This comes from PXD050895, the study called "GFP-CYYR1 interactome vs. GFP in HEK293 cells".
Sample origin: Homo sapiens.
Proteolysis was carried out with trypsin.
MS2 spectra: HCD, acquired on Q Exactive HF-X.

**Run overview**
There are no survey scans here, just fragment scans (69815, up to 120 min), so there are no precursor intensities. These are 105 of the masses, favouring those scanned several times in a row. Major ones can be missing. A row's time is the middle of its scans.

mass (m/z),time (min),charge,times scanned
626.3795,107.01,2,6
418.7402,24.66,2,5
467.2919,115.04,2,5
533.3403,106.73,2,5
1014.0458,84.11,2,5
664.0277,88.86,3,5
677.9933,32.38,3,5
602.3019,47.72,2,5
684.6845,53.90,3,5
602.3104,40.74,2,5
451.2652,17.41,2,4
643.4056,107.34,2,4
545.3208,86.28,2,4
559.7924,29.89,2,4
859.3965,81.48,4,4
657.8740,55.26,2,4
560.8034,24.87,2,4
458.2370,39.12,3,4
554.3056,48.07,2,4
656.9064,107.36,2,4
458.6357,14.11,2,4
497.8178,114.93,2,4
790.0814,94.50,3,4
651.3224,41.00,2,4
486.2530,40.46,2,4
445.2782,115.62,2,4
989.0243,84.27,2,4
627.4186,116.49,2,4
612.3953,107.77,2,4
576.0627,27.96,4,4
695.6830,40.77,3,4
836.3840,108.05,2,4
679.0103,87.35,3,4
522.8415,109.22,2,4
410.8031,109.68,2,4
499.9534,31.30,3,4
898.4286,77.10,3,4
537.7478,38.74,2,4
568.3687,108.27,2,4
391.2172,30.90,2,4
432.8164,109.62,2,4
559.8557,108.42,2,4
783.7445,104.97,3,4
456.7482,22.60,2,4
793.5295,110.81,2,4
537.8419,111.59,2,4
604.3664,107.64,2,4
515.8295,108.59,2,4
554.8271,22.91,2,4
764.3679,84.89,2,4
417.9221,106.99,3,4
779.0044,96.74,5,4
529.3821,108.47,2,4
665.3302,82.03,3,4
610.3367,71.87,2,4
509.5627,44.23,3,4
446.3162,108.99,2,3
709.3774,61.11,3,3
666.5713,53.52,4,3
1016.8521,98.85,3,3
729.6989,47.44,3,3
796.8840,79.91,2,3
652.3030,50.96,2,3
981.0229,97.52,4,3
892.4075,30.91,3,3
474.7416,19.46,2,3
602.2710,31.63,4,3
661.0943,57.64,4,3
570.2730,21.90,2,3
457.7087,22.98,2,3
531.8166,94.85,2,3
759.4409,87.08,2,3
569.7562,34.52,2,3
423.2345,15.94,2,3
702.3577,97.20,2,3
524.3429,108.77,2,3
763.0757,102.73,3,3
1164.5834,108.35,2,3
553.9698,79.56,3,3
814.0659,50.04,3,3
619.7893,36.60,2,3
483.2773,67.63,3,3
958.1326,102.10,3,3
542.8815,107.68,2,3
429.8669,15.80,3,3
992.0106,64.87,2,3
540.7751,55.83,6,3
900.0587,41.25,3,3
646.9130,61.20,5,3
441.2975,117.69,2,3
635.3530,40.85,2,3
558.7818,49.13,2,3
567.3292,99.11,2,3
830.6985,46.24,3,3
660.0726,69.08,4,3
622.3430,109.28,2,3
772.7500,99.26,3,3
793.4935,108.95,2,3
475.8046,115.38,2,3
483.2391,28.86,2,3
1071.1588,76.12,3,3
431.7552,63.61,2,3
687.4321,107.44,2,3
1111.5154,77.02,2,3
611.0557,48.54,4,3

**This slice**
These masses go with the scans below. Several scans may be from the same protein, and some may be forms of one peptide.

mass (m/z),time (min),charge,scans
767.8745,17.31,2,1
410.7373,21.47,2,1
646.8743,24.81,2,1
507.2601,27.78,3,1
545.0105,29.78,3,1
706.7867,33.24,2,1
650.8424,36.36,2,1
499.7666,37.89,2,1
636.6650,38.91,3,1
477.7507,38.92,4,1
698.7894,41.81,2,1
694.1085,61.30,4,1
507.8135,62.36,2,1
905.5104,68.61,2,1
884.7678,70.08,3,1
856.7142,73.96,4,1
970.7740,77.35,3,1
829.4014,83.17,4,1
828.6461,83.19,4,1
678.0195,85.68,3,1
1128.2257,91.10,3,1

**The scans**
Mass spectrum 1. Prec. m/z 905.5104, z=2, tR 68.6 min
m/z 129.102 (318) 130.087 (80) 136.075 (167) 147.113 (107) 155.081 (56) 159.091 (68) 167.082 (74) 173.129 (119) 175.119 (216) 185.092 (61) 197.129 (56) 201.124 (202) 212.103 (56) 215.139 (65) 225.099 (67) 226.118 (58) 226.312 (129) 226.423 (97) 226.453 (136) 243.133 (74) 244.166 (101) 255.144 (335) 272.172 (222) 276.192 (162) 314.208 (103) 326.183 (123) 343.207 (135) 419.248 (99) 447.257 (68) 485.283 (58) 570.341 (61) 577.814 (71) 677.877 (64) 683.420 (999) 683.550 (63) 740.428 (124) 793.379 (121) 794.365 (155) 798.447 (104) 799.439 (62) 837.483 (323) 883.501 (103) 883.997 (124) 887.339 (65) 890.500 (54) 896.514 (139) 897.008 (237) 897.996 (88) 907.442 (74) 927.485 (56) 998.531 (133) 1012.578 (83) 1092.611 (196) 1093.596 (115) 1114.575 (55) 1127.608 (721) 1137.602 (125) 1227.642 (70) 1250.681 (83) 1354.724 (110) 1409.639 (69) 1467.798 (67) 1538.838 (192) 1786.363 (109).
Sequence: SLLTQLRAEDLNIAPR - 99%
Fragment annotation: 173.129 = a2+; 175.119 = y1+; 197.129 = LT-H2O internal; 201.124 = b2+; 215.139 = LT internal; 255.144 = y2-NH3+; 272.172 = y2+; 314.208 = b3+; 326.183 = y3-NH3+; 343.207 = y3+; 570.341 = y5+; 577.814 = y10++; 677.877 = b12++; 683.420 = y6+; 798.447 = y7+; 896.514 = parent-H2O++; 897.008 = parent-NH3++; 927.485 = y8+; 998.531 = y9+; 1012.578 = b9+; 1127.608 = b10+; 1137.602 = y10-NH3+; 1250.681 = y11-NH3+; 1354.724 = b12+; 1467.798 = b13+; 1538.838 = b14+

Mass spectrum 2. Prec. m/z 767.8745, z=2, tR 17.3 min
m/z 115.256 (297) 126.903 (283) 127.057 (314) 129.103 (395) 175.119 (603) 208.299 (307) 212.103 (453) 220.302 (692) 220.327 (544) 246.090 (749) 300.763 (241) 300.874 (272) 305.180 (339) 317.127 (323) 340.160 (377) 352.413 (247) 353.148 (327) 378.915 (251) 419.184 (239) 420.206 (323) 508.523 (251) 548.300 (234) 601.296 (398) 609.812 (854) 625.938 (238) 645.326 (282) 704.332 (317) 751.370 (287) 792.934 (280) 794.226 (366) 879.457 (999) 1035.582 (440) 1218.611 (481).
Sequence: MNAPNQPPHKDTGK - 90%
Fragment annotation: 129.103 = y1-H2O+; 246.090 = b2+; 305.180 = y3+; 317.127 = b3+; 340.160 = PNQ internal; 420.206 = y4+; 548.300 = y5+; 601.296 = y11-NH3++; 609.812 = y11++; 645.326 = y12++; 879.457 = y8+; 1218.611 = y11+

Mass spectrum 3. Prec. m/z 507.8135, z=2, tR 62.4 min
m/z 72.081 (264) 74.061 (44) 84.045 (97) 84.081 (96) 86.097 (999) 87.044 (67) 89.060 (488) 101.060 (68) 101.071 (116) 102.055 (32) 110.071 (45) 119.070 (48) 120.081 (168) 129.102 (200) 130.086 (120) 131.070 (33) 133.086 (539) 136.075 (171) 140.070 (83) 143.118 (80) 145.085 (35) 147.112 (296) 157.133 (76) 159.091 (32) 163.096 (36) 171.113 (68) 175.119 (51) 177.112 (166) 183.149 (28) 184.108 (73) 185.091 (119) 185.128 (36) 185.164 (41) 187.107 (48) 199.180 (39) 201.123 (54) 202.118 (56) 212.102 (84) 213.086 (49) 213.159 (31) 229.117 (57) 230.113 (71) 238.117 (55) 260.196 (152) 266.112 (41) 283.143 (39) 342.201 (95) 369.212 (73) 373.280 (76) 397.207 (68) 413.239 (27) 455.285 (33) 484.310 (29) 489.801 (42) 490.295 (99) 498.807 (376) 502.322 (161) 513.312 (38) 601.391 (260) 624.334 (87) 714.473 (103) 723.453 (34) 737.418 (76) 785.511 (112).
Sequence: QTALVELLK - 99%
Fragment annotation: 72.081 = immonium V; 74.061 = immonium T; 84.045 = immonium E-H2O; 84.081 = immonium K-NH3; 86.097 = immonium L/I; 101.071 = a1+; 102.055 = immonium E; 129.102 = y1-H2O+; 130.086 = y1-NH3+; 147.112 = y1+; 157.133 = AL-CO internal; 185.128 = AL internal; 185.164 = LV-CO internal; 201.123 = VE-CO internal; 202.118 = a2+; 212.102 = b2-H2O+; 213.086 = b2-NH3+; 213.159 = LV internal; 229.117 = VE internal; 230.113 = b2+; 260.196 = y2+; 283.143 = b3-H2O+; 342.201 = LVE internal; 373.280 = y3+; 397.207 = b4-NH3+; 413.239 = ALVE internal; 455.285 = LVEL internal; 484.310 = y4-H2O+; 498.807 = parent-H2O++; 502.322 = y4+; 601.391 = y5+; 624.334 = b6-H2O+; 714.473 = y6+; 737.418 = b7-H2O+; 785.511 = y7+

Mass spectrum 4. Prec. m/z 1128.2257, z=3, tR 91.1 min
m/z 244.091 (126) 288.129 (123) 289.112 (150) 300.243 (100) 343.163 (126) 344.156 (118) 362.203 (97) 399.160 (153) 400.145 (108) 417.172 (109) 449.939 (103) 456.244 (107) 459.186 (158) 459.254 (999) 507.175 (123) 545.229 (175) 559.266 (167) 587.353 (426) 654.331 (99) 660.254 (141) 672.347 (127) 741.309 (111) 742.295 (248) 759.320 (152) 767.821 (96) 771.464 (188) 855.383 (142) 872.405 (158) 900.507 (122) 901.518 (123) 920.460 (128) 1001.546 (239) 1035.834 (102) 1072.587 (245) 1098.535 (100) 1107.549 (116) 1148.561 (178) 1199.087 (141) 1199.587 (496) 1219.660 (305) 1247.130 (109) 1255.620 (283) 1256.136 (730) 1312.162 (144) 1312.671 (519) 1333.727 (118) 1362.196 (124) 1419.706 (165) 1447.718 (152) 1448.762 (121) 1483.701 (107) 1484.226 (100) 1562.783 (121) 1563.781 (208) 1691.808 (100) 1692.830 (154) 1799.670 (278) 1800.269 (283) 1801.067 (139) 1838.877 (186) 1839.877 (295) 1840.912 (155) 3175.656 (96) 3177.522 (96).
Sequence: no peptide assigned

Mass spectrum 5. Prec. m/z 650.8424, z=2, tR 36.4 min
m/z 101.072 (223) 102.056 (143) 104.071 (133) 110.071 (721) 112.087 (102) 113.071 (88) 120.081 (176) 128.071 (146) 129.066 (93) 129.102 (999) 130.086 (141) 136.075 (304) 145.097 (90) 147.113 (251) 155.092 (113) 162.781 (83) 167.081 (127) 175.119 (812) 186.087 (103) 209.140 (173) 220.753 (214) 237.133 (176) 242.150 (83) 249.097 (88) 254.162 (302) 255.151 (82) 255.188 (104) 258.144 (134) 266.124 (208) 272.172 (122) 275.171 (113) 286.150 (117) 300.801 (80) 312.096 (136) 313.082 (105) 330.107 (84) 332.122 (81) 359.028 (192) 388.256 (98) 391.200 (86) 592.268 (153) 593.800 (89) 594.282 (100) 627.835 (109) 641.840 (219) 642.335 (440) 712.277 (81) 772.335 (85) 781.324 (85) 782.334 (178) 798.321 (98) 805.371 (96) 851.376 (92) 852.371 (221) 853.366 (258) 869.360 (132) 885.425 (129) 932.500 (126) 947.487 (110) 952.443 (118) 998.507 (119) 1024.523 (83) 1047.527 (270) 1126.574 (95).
Sequence: PRDNMASLIQR - 99%
Fragment annotation: 101.072 = immonium Q; 112.087 = immonium R-NH3; 175.119 = y1+; 237.133 = b2-NH3+; 254.162 = b2+; 286.150 = y2-NH3+; 593.800 = y10-NH3++; 641.840 = parent-H2O++; 642.335 = parent-NH3++; 772.335 = b7+; 885.425 = b8+; 932.500 = y8+; 998.507 = b9+; 1047.527 = y9+; 1126.574 = b10+

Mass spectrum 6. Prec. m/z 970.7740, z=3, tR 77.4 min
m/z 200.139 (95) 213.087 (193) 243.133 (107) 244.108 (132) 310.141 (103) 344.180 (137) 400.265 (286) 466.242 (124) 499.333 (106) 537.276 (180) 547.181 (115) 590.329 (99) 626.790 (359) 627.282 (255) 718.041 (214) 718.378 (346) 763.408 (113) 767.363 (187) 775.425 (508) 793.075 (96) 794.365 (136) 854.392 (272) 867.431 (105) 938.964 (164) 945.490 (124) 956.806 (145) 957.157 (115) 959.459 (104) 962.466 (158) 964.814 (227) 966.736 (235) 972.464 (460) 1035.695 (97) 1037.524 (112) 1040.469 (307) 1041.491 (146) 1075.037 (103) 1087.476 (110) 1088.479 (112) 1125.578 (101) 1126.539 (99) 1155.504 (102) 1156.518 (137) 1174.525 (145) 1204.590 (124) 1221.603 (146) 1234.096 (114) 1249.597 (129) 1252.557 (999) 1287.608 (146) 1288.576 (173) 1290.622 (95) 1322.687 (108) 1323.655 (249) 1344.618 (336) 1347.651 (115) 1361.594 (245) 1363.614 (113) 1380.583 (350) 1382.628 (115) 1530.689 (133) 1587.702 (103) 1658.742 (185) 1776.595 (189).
Sequence: LERLESEDDSLGWGAPDWSTEAGFSR - 99%
Fragment annotation: 243.133 = b2+; 466.242 = y4+; 537.276 = y5+; 626.790 = y11++; 767.363 = y7+; 794.365 = b14++; 854.392 = y8+; 972.464 = b8+; 1040.469 = y9+; 1087.476 = b9+; 1088.479 = b9+ isotope; 1155.504 = y10+; 1156.518 = b10-H2O+; 1174.525 = b10+; 1252.557 = y11+; 1287.608 = b11+; 1344.618 = b12+; 1363.614 = y13-NH3+; 1530.689 = b13+; 1587.702 = b14+; 1658.742 = b15+

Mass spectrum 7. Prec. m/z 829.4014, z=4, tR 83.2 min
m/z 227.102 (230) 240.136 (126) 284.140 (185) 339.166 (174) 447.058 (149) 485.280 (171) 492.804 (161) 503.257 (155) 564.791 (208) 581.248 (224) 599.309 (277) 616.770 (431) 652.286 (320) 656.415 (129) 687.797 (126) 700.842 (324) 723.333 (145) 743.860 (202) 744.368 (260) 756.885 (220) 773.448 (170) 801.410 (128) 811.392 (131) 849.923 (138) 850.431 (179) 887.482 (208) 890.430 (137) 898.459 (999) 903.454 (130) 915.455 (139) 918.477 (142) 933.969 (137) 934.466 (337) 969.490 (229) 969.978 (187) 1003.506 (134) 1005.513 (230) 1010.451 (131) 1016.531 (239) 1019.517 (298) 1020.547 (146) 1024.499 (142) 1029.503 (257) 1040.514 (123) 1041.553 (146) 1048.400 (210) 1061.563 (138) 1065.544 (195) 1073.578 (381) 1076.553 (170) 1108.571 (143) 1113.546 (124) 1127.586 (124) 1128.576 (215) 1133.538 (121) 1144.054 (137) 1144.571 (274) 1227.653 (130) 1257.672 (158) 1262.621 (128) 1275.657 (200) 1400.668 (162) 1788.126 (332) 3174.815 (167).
Sequence: AASGEDSTEEALAAAAAPWEGGPVPGVDRSPFAK with an M+3 precursor - 60%
Fragment annotation: 599.309 = y17+++; 756.885 = y15++; 849.923 = y16++; 850.431 = y16++ isotope; 898.459 = y17++; 933.969 = y18++; 934.466 = y18++ isotope; 969.490 = y19++; 1040.514 = y21++; 1048.400 = b11+; 1073.578 = y10+

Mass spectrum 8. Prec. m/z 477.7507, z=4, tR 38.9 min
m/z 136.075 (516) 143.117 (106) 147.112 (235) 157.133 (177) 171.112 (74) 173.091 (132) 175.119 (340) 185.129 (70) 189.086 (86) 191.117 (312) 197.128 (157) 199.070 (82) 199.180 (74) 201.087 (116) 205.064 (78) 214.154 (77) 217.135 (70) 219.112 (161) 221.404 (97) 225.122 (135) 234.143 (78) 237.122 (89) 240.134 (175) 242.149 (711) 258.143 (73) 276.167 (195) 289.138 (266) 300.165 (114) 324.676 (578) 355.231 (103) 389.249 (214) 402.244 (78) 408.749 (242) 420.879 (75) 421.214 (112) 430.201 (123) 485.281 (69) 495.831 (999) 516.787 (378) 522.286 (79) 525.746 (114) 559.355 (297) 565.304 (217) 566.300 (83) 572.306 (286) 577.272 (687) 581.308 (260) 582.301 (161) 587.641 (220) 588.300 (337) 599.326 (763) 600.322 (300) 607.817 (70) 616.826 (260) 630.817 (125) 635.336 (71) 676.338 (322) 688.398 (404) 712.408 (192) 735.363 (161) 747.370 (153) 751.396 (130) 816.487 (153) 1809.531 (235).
Sequence: FGRTDVAESEKEGLLTR - 99%
Fragment annotation: 175.119 = y1+; 276.167 = y2+; 289.138 = b5++; 389.249 = y3+; 408.749 = y7++; 430.201 = b8-NH3++; 516.787 = y9++; 559.355 = y5+; 572.306 = y10-H2O++; 577.272 = b5+; 581.308 = y10++; 587.641 = y16+++; 607.817 = y11-H2O++; 616.826 = y11++; 676.338 = b6+; 688.398 = y6+; 747.370 = b7+; 816.487 = y7+

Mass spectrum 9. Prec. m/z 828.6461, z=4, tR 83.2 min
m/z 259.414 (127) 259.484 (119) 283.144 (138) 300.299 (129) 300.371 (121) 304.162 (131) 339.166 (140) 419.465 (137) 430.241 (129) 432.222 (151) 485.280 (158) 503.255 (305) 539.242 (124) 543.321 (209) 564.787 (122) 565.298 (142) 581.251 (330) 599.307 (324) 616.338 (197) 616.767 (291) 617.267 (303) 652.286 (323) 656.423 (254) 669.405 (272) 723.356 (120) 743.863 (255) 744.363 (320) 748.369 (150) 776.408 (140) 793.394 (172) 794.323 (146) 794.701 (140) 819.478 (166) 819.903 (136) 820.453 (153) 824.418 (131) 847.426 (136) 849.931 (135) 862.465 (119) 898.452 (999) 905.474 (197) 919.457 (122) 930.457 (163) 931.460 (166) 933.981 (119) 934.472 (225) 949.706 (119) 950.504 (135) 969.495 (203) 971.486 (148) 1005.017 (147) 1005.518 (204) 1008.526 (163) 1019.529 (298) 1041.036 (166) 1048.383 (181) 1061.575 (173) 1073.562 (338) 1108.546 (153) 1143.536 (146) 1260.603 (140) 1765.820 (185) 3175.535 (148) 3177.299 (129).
Sequence: AASGEDSTEEALAAAAAPWEGGPVPGVDRSPFAK - 60%
Fragment annotation: 599.307 = y17+++; 748.369 = y15-NH3++; 849.931 = y16++; 898.452 = y17++; 933.981 = y18++; 969.495 = y19++; 1005.017 = y20++; 1005.518 = y20++ isotope; 1073.562 = y10+

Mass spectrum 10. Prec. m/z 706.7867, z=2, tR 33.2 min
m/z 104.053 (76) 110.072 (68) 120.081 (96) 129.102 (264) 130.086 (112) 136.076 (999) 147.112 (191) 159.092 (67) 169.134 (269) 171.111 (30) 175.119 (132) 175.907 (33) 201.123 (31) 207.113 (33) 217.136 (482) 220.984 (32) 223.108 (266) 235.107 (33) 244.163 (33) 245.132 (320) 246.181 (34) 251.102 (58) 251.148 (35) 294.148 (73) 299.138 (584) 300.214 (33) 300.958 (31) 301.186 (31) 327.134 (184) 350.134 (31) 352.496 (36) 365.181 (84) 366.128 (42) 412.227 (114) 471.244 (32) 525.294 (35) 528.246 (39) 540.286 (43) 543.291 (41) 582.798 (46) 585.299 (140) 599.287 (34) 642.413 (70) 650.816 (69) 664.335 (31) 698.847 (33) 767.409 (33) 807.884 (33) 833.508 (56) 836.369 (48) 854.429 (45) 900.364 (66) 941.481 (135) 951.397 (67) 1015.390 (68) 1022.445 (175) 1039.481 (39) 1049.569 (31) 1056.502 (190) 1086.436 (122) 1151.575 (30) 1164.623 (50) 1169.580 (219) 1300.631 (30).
Sequence: YYADGEDAYAM(+15.99)K - 99%
Fragment annotation: 104.053 = immonium M; 129.102 = y1-H2O+; 130.086 = y1-NH3+; 136.076 = immonium Y; 147.112 = y1+; 294.148 = y2+; 299.138 = a2+; 301.186 = y3-CH4SO+; 327.134 = b2+; 350.134 = YAD internal; 365.181 = y3+; 528.246 = y4+; 599.287 = y5+; 836.369 = y8-CH4SO+; 900.364 = y8+; 951.397 = y9-CH4SO+; 1015.390 = y9+; 1022.445 = y10-CH4SO+; 1086.436 = y10+

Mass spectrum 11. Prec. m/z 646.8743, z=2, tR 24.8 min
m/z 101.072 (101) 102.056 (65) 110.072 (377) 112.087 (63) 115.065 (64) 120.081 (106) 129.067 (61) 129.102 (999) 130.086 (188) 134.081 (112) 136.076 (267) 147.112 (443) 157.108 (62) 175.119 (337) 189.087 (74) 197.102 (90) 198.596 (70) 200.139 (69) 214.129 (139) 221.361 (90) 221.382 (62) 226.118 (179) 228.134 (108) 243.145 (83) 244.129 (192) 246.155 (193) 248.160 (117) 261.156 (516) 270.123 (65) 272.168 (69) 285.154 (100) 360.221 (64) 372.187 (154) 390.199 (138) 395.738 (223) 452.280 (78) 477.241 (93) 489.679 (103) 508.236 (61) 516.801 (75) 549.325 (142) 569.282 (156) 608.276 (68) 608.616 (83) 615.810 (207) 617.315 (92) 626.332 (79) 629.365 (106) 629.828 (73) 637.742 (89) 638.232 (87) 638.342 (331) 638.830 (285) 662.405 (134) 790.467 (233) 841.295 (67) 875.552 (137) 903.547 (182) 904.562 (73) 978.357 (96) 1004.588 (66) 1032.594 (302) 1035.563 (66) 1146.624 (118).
Sequence: GRHVVLGAIENK - 99%
Fragment annotation: 102.056 = immonium E; 110.072 = immonium H; 112.087 = immonium R-NH3; 129.102 = y1-H2O+; 130.086 = y1-NH3+; 147.112 = y1+; 197.102 = b2-NH3+; 214.129 = b2+; 243.145 = y2-H2O+; 244.129 = y2-NH3+; 261.156 = y2+; 360.221 = b7++; 372.187 = y3-H2O+; 390.199 = y3+; 395.738 = b8++; 452.280 = b9++; 516.801 = b10++; 549.325 = b5+; 662.405 = b6+; 790.467 = b8+; 875.552 = a9+; 903.547 = b9+; 1032.594 = b10+; 1146.624 = b11+

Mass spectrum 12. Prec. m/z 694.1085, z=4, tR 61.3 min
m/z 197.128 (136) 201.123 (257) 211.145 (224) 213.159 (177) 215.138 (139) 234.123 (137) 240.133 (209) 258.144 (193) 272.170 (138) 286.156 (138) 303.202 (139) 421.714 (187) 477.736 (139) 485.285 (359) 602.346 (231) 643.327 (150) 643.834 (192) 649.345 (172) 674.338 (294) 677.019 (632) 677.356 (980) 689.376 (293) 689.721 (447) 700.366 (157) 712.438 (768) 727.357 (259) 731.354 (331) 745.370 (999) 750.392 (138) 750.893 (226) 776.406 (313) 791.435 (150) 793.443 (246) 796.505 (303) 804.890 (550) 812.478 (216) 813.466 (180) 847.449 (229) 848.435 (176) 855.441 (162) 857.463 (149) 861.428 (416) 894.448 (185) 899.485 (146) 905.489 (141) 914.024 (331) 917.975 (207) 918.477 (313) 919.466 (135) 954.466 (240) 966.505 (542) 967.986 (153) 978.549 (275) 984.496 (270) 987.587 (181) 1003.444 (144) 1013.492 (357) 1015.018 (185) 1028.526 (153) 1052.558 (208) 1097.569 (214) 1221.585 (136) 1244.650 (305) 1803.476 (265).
Sequence: KETVSEAPPLLFSDEEEKEAQLGVK - 90%
Fragment annotation: 240.133 = b2-H2O+; 258.144 = b2+; 303.202 = y3+; 421.714 = b8++; 674.338 = b6+; 677.019 = y18+++; 677.356 = y18+++ isotope; 700.366 = b13++; 727.357 = b7-H2O+; 731.354 = y13++; 745.370 = b7+; 804.890 = y14++; 861.428 = y15++; 917.975 = y16++; 918.477 = y16++ isotope; 966.505 = y17++; 1015.018 = y18++; 1052.558 = b10+

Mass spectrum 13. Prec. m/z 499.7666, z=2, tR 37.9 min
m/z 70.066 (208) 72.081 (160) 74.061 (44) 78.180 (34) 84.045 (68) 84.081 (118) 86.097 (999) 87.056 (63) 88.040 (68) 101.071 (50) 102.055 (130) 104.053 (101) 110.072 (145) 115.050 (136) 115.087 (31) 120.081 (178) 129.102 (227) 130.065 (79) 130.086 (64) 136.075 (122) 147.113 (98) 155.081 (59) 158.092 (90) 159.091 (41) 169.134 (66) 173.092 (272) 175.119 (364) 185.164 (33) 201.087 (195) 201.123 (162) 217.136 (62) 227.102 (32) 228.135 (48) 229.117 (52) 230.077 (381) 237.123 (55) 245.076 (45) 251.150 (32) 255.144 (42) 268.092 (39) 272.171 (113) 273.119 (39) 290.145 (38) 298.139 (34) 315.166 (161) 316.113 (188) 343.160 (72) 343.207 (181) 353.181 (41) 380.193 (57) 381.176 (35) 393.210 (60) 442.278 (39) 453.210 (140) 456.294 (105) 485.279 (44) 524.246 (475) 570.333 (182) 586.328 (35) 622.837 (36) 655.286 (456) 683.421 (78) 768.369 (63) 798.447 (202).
Relative to scan 1, the neutral mass is about 811.49 Da lighter. The peaks in common include scan 1's y1+, y2+, y3+, y5+, y6+ and y7+. Shifted by that mass: scan 1's b9+ to 201.087 (b2+ here), b10+ to 316.113 (b3+ here).
Sequence: AEDLNIAPR - 99%
Fragment annotation: 70.066 = immonium P; 84.045 = immonium E-H2O; 86.097 = immonium L/I; 87.056 = immonium N; 88.040 = immonium D; 102.055 = immonium E; 158.092 = y1-NH3+; 173.092 = a2+; 175.119 = y1+; 201.087 = b2+; 255.144 = y2-NH3+; 272.171 = y2+; 316.113 = b3+; 343.207 = y3+; 456.294 = y4+; 570.333 = y5+; 683.421 = y6+; 798.447 = y7+
Probable co-eluting peptide: GGDLMAYDR, charge 2, m/z 499.22; its peaks: 115.050 = b2+; 230.077 = b3+; 290.145 = y2+; 343.160 = b4+; 453.210 = y3+; 524.246 = y4+; 655.286 = y5+; 768.369 = y6+

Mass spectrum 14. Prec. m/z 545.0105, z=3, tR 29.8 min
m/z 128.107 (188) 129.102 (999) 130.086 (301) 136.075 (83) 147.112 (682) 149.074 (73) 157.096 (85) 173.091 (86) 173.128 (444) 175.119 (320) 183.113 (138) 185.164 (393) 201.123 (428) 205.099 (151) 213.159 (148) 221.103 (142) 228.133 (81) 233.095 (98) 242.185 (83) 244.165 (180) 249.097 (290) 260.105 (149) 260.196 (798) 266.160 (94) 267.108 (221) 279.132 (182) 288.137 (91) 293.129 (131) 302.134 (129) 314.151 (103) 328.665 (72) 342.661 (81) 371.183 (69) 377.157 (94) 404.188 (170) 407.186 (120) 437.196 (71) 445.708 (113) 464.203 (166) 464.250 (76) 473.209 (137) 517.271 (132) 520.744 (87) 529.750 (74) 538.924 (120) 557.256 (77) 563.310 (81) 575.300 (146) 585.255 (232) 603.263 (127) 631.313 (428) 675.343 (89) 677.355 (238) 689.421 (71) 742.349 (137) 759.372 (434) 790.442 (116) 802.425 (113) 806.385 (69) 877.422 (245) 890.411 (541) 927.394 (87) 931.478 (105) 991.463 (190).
Sequence: KQTALVELLKHKPK - 60%
Fragment annotation: 129.102 = y1-H2O+; 130.086 = y1-NH3+; 147.112 = y1+; 244.165 = y2+
Probable co-eluting peptide: EHQAHVENLEADIK, charge 3, m/z 544.94; its peaks: 260.196 = y2+; 267.108 = b2+; 575.300 = y5+; 603.263 = b5+; 802.425 = y7+; 931.478 = y8+

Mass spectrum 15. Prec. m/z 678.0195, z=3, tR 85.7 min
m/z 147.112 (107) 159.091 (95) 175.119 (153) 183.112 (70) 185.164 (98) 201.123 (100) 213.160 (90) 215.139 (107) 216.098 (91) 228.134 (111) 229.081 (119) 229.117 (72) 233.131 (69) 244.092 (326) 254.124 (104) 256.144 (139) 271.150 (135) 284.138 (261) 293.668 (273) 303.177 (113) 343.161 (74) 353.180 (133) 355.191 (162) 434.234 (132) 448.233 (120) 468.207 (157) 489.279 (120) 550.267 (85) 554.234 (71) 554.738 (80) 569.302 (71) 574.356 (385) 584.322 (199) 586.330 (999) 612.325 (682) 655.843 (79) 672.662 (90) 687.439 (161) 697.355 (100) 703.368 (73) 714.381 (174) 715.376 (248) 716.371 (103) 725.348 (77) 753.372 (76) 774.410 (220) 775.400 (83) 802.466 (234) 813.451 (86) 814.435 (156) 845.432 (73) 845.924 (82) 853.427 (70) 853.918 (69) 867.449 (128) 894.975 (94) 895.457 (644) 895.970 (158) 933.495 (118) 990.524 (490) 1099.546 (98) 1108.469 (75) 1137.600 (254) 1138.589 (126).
Sequence: NRPPFPWFGMDIGGTLVK - 99%
Fragment annotation: 147.112 = y1+; 159.091 = immonium W; 216.098 = GGT internal; 228.134 = IGG internal; 233.131 = b4++; 254.124 = b2-NH3+; 271.150 = b2+; 343.161 = DIGG internal; 355.191 = b6++; 448.233 = b7++; 569.302 = y11++; 574.356 = y6+; 612.325 = b5+; 687.439 = y7+; 775.400 = y14-H2O++; 802.466 = y8+; 895.457 = b7+; 933.495 = y9+; 990.524 = y10+; 1099.546 = b9+; 1137.600 = y11+

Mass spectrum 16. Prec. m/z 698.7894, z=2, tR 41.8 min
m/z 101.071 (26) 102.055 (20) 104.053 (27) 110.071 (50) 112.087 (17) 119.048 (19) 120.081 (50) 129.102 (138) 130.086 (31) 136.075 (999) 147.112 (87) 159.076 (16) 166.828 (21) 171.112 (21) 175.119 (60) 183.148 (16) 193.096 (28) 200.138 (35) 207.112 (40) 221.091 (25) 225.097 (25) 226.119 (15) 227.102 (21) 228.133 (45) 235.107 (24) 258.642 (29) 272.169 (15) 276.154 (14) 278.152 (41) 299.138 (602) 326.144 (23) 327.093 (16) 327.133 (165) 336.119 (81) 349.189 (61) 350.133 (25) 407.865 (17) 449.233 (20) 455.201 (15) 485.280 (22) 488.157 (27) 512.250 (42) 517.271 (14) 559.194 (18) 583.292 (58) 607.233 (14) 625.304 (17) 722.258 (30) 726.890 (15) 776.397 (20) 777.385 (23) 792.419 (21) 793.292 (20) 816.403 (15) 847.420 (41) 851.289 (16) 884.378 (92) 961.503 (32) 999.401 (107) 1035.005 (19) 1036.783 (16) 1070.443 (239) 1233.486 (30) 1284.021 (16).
Relative to scan 10, the neutral mass is about 15.99 Da lighter. The peaks in common include scan 10's b2+ and y1+. Moved by the same mass: scan 10's y2+ to 278.152, y3+ to 349.189, y4+ to 512.250, y5+ to 583.292, y8+ to 884.378.
Sequence: YYADGEDAYAMK - 99%
Fragment annotation: 102.055 = immonium E; 104.053 = immonium M; 129.102 = y1-H2O+; 130.086 = y1-NH3+; 136.075 = immonium Y; 147.112 = y1+; 207.112 = YA-CO internal; 235.107 = YA internal; 278.152 = y2+; 299.138 = a2+; 327.133 = b2+; 349.189 = y3+; 350.133 = YAD internal; 512.250 = y4+; 583.292 = y5+; 884.378 = y8+; 999.401 = y9+; 1070.443 = y10+

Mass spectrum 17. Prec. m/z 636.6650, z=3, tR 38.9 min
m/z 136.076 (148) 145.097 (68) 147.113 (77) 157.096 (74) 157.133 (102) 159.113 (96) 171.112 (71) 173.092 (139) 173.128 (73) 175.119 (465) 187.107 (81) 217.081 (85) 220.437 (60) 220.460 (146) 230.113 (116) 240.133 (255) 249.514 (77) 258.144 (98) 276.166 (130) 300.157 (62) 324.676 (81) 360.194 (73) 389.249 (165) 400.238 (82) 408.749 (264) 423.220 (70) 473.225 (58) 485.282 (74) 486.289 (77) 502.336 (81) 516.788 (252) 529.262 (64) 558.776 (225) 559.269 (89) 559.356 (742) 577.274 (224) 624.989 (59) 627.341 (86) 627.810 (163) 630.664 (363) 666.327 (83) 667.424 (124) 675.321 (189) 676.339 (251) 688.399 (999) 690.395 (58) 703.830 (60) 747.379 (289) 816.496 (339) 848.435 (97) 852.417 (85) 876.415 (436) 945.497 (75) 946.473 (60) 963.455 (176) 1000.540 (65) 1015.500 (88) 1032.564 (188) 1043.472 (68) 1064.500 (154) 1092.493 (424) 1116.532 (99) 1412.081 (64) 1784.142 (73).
The same neutral mass as scan 8, at another charge and at about the same time. Shared peaks include that scan's y1+, y2+, y3+, y5+, y6+, y7+, y7++ and y9++.
Sequence: FGRTDVAESEKEGLLTR - 99%
Fragment annotation: 171.112 = VA internal; 175.119 = y1+; 217.081 = TD internal; 240.133 = EK-H2O internal; 258.144 = EK internal; 276.166 = y2+; 300.157 = VAE internal; 389.249 = y3+; 400.238 = y7-NH3++; 408.749 = y7++; 473.225 = b9-H2O++; 502.336 = y4+; 516.788 = y9++; 559.269 = b5-H2O+; 559.356 = y5+; 577.274 = b5+; 630.664 = parent-H2O+++; 675.321 = b12++; 676.339 = b6+; 688.399 = y6+; 703.830 = b13++; 747.379 = b7+; 816.496 = y7+; 876.415 = b8+; 963.455 = b9+; 1032.564 = y9+; 1064.500 = a10+; 1092.493 = b10+

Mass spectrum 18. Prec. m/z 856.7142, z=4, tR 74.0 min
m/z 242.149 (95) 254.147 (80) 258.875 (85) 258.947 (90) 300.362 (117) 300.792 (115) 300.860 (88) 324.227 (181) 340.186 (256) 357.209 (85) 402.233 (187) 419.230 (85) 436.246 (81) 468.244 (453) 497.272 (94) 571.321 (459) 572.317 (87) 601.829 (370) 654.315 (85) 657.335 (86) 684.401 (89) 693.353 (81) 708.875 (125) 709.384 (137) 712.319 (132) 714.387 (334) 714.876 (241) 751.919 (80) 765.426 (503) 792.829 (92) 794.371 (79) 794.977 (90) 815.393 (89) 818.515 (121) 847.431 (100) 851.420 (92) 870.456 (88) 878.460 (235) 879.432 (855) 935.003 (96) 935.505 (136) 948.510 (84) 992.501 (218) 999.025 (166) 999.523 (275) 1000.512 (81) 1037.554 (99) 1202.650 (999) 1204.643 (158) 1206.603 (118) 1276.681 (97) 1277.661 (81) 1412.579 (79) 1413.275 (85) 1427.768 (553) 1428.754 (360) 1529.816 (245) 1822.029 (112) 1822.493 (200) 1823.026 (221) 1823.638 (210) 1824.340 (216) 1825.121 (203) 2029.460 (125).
Sequence: GPVGGSDAAPQRLPLLPELQPQPLLPQHDSPAK - 90%
Fragment annotation: 242.149 = LQ internal; 254.147 = b3+; 324.227 = LPL internal; 340.186 = LPE internal; 402.233 = y4+; 601.829 = y11++; 654.315 = y6+; 657.335 = y12-NH3++; 693.353 = PELQPQ internal; 708.875 = b15++; 712.319 = b9+; 714.387 = y13++; 765.426 = b16++; 878.460 = b18++; 879.432 = y8+; 935.003 = b19++; 935.505 = b19++ isotope; 992.501 = y9+; 999.025 = b20++; 999.523 = b20++ isotope; 1202.650 = y11+; 1206.603 = b13+; 1427.768 = y13+; 1529.816 = b16+

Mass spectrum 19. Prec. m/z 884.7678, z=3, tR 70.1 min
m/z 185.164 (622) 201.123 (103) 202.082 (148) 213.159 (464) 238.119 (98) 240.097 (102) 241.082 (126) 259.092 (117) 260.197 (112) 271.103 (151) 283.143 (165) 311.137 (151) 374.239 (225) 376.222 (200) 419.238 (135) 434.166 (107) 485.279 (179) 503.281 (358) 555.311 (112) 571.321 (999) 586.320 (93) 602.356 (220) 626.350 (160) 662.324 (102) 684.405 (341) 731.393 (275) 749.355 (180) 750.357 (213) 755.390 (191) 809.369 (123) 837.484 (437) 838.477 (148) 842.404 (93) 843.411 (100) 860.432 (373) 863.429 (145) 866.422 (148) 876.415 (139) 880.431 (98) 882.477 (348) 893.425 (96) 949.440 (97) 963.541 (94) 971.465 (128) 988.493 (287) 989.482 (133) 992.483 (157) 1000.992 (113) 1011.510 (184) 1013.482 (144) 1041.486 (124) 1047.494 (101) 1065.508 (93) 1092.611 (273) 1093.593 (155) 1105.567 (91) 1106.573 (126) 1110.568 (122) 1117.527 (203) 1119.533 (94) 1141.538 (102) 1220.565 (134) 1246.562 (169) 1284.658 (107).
Sequence: LVYFEPKDITAEEEQEEVENLK - 99%
Fragment annotation: 185.164 = a2+; 213.159 = b2+; 260.197 = y2+; 374.239 = y3+; 376.222 = b3+; 485.279 = y4-H2O+; 503.281 = y4+; 555.311 = PKDIT internal; 602.356 = y5+; 626.350 = PKDITA internal; 731.393 = y6+; 843.411 = y7-NH3+; 860.432 = y7+; 971.465 = y8-NH3+; 988.493 = y8+; 992.483 = y17-NH3++; 1000.992 = y17++; 1065.508 = y18++; 1117.527 = y9+; 1220.565 = y20++; 1246.562 = y10+

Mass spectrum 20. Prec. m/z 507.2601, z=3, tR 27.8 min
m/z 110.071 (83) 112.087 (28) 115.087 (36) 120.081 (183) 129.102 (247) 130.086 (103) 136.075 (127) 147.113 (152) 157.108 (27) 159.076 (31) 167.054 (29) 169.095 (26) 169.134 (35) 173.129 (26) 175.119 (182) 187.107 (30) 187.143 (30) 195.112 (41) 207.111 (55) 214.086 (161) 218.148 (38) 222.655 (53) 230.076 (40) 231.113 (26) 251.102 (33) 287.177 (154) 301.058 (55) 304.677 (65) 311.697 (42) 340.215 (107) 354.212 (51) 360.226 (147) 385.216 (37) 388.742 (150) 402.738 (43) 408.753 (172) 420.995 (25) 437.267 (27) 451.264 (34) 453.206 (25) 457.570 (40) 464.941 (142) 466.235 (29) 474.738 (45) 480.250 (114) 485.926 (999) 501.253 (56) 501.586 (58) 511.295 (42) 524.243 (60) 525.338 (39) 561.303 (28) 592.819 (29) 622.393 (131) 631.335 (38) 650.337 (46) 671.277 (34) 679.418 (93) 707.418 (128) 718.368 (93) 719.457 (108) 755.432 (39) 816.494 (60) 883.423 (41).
Sequence: RDLTQM(+15.99)ADELRR - 90%
Fragment annotation: 112.087 = immonium R-NH3; 157.108 = y1-H2O+; 175.119 = y1+; 222.655 = y3++; 287.177 = y4++; 385.216 = b3+; 485.926 = parent-CH4SO+++; 501.253 = parent-H2O+++; 501.586 = parent-NH3+++; 883.423 = b8-CH4SO+
Probable co-eluting peptide: GGDLM(+15.99)AYDR, charge 2, m/z 507.22; its peaks: 230.076 = b3+; 453.206 = y3+; 524.243 = y4+; 671.277 = y5+

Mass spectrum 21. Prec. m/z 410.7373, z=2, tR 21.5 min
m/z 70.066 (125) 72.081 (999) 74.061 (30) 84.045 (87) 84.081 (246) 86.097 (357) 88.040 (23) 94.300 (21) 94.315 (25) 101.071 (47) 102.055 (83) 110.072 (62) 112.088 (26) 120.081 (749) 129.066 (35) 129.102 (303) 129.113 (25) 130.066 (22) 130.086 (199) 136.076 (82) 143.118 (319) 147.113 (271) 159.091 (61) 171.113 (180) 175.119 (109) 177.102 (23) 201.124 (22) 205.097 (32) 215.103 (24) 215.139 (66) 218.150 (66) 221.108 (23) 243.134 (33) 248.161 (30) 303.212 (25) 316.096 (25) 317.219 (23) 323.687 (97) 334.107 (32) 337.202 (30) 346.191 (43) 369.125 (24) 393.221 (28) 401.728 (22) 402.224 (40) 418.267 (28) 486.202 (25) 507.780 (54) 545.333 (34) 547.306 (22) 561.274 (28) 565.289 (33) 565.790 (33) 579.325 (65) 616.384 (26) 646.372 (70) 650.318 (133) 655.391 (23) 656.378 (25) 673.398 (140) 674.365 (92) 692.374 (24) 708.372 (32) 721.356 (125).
Sequence: FGERALK - 85%
Fragment annotation: 84.045 = immonium E-H2O; 84.081 = immonium K-NH3; 86.097 = immonium L/I; 102.055 = immonium E; 112.088 = immonium R-NH3; 120.081 = immonium F; 129.102 = y1-H2O+; 129.113 = immonium R; 130.086 = y1-NH3+; 147.113 = y1+; 177.102 = a2+; 205.097 = b2+; 337.202 = y6++; 401.728 = parent-H2O++; 402.224 = parent-NH3++; 561.274 = b5+; 655.391 = y6-H2O+; 656.378 = y6-NH3+; 673.398 = y6+; 674.365 = b6+

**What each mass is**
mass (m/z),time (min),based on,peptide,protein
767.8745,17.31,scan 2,MNAPNQPPHKDTGK,MAP3K4
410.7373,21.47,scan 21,FGERALK,"ALB of Bos taurus, a contaminant"
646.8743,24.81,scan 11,GRHVVLGAIENK,NAA10
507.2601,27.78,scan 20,RDLTQM(+15.99)ADELRR,NAA10
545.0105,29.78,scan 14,KQTALVELLKHKPK (uncertain),"ALB of Bos taurus, a contaminant, if the peptide is right"
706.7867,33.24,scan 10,YYADGEDAYAM(+15.99)K,NAA10 (or a close relative)
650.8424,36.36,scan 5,PRDNMASLIQR,ADO
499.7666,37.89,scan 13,AEDLNIAPR,ADO
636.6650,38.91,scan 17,FGRTDVAESEKEGLLTR,WASHC2A (or a close relative)
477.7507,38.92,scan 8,FGRTDVAESEKEGLLTR,WASHC2A (or a close relative)
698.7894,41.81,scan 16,YYADGEDAYAMK,NAA10 (or a close relative)
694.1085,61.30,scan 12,KETVSEAPPLLFSDEEEKEAQLGVK,WASHC2A (or a close relative)
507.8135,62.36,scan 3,QTALVELLK,"ALB of Bos taurus, a contaminant"
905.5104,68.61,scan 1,SLLTQLRAEDLNIAPR,ADO
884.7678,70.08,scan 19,LVYFEPKDITAEEEQEEVENLK,PANK1
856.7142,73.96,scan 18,GPVGGSDAAPQRLPLLPELQPQPLLPQHDSPAK,PANK1
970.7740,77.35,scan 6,LERLESEDDSLGWGAPDWSTEAGFSR,MAP3K4
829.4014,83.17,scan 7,AASGEDSTEEALAAAAAPWEGGPVPGVDRSPFAK with an M+3 precursor (uncertain),"WASHC2A, if the peptide is right"
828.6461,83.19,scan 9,AASGEDSTEEALAAAAAPWEGGPVPGVDRSPFAK (uncertain),"WASHC2A, if the peptide is right"
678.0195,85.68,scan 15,NRPPFPWFGMDIGGTLVK,PANK1
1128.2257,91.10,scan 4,not assigned,-

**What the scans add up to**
- Scans 1, 5 and 13: 3 peptides of 2-aminoethanethiol dioxygenase (ADO, Q96SZ5). These scans cover residues 2-12 and 56-71 of its 270 residues.
- Scans 2 and 6: 2 peptides of Mitogen-activated protein kinase kinase kinase 4 (MAP3K4, Q9Y6R4). These scans cover residues 117-130 and 494-519 of its 1608 residues.
- Scans 3 and 21: 2 peptides of Albumin (ALB, P02769, Bos taurus), a common contaminant. These scans cover residues 229-235 and 549-557 of its 607 residues. Scan 14 may belong here too.
- Scans 8, 12 and 17: 2 peptides of WASH complex subunit 2A (WASHC2A, Q641Q2). These scans cover residues 716-740 and 755-771 of its 1341 residues. Each could also come from a close relative. Scans 7 and 9 may belong here too.
- Scans 10, 11, 16 and 20: 3 peptides of N-alpha-acetyltransferase 10 (NAA10, P41227). These scans cover residues 137-160 and 168-179 of its 235 residues. 1 of the peptides could also come from a close relative.
- Scans 15, 18 and 19: 3 peptides of Pantothenate kinase 1 (PANK1, Q8TE04). These scans cover residues 186-218 and 232-271 of its 598 residues.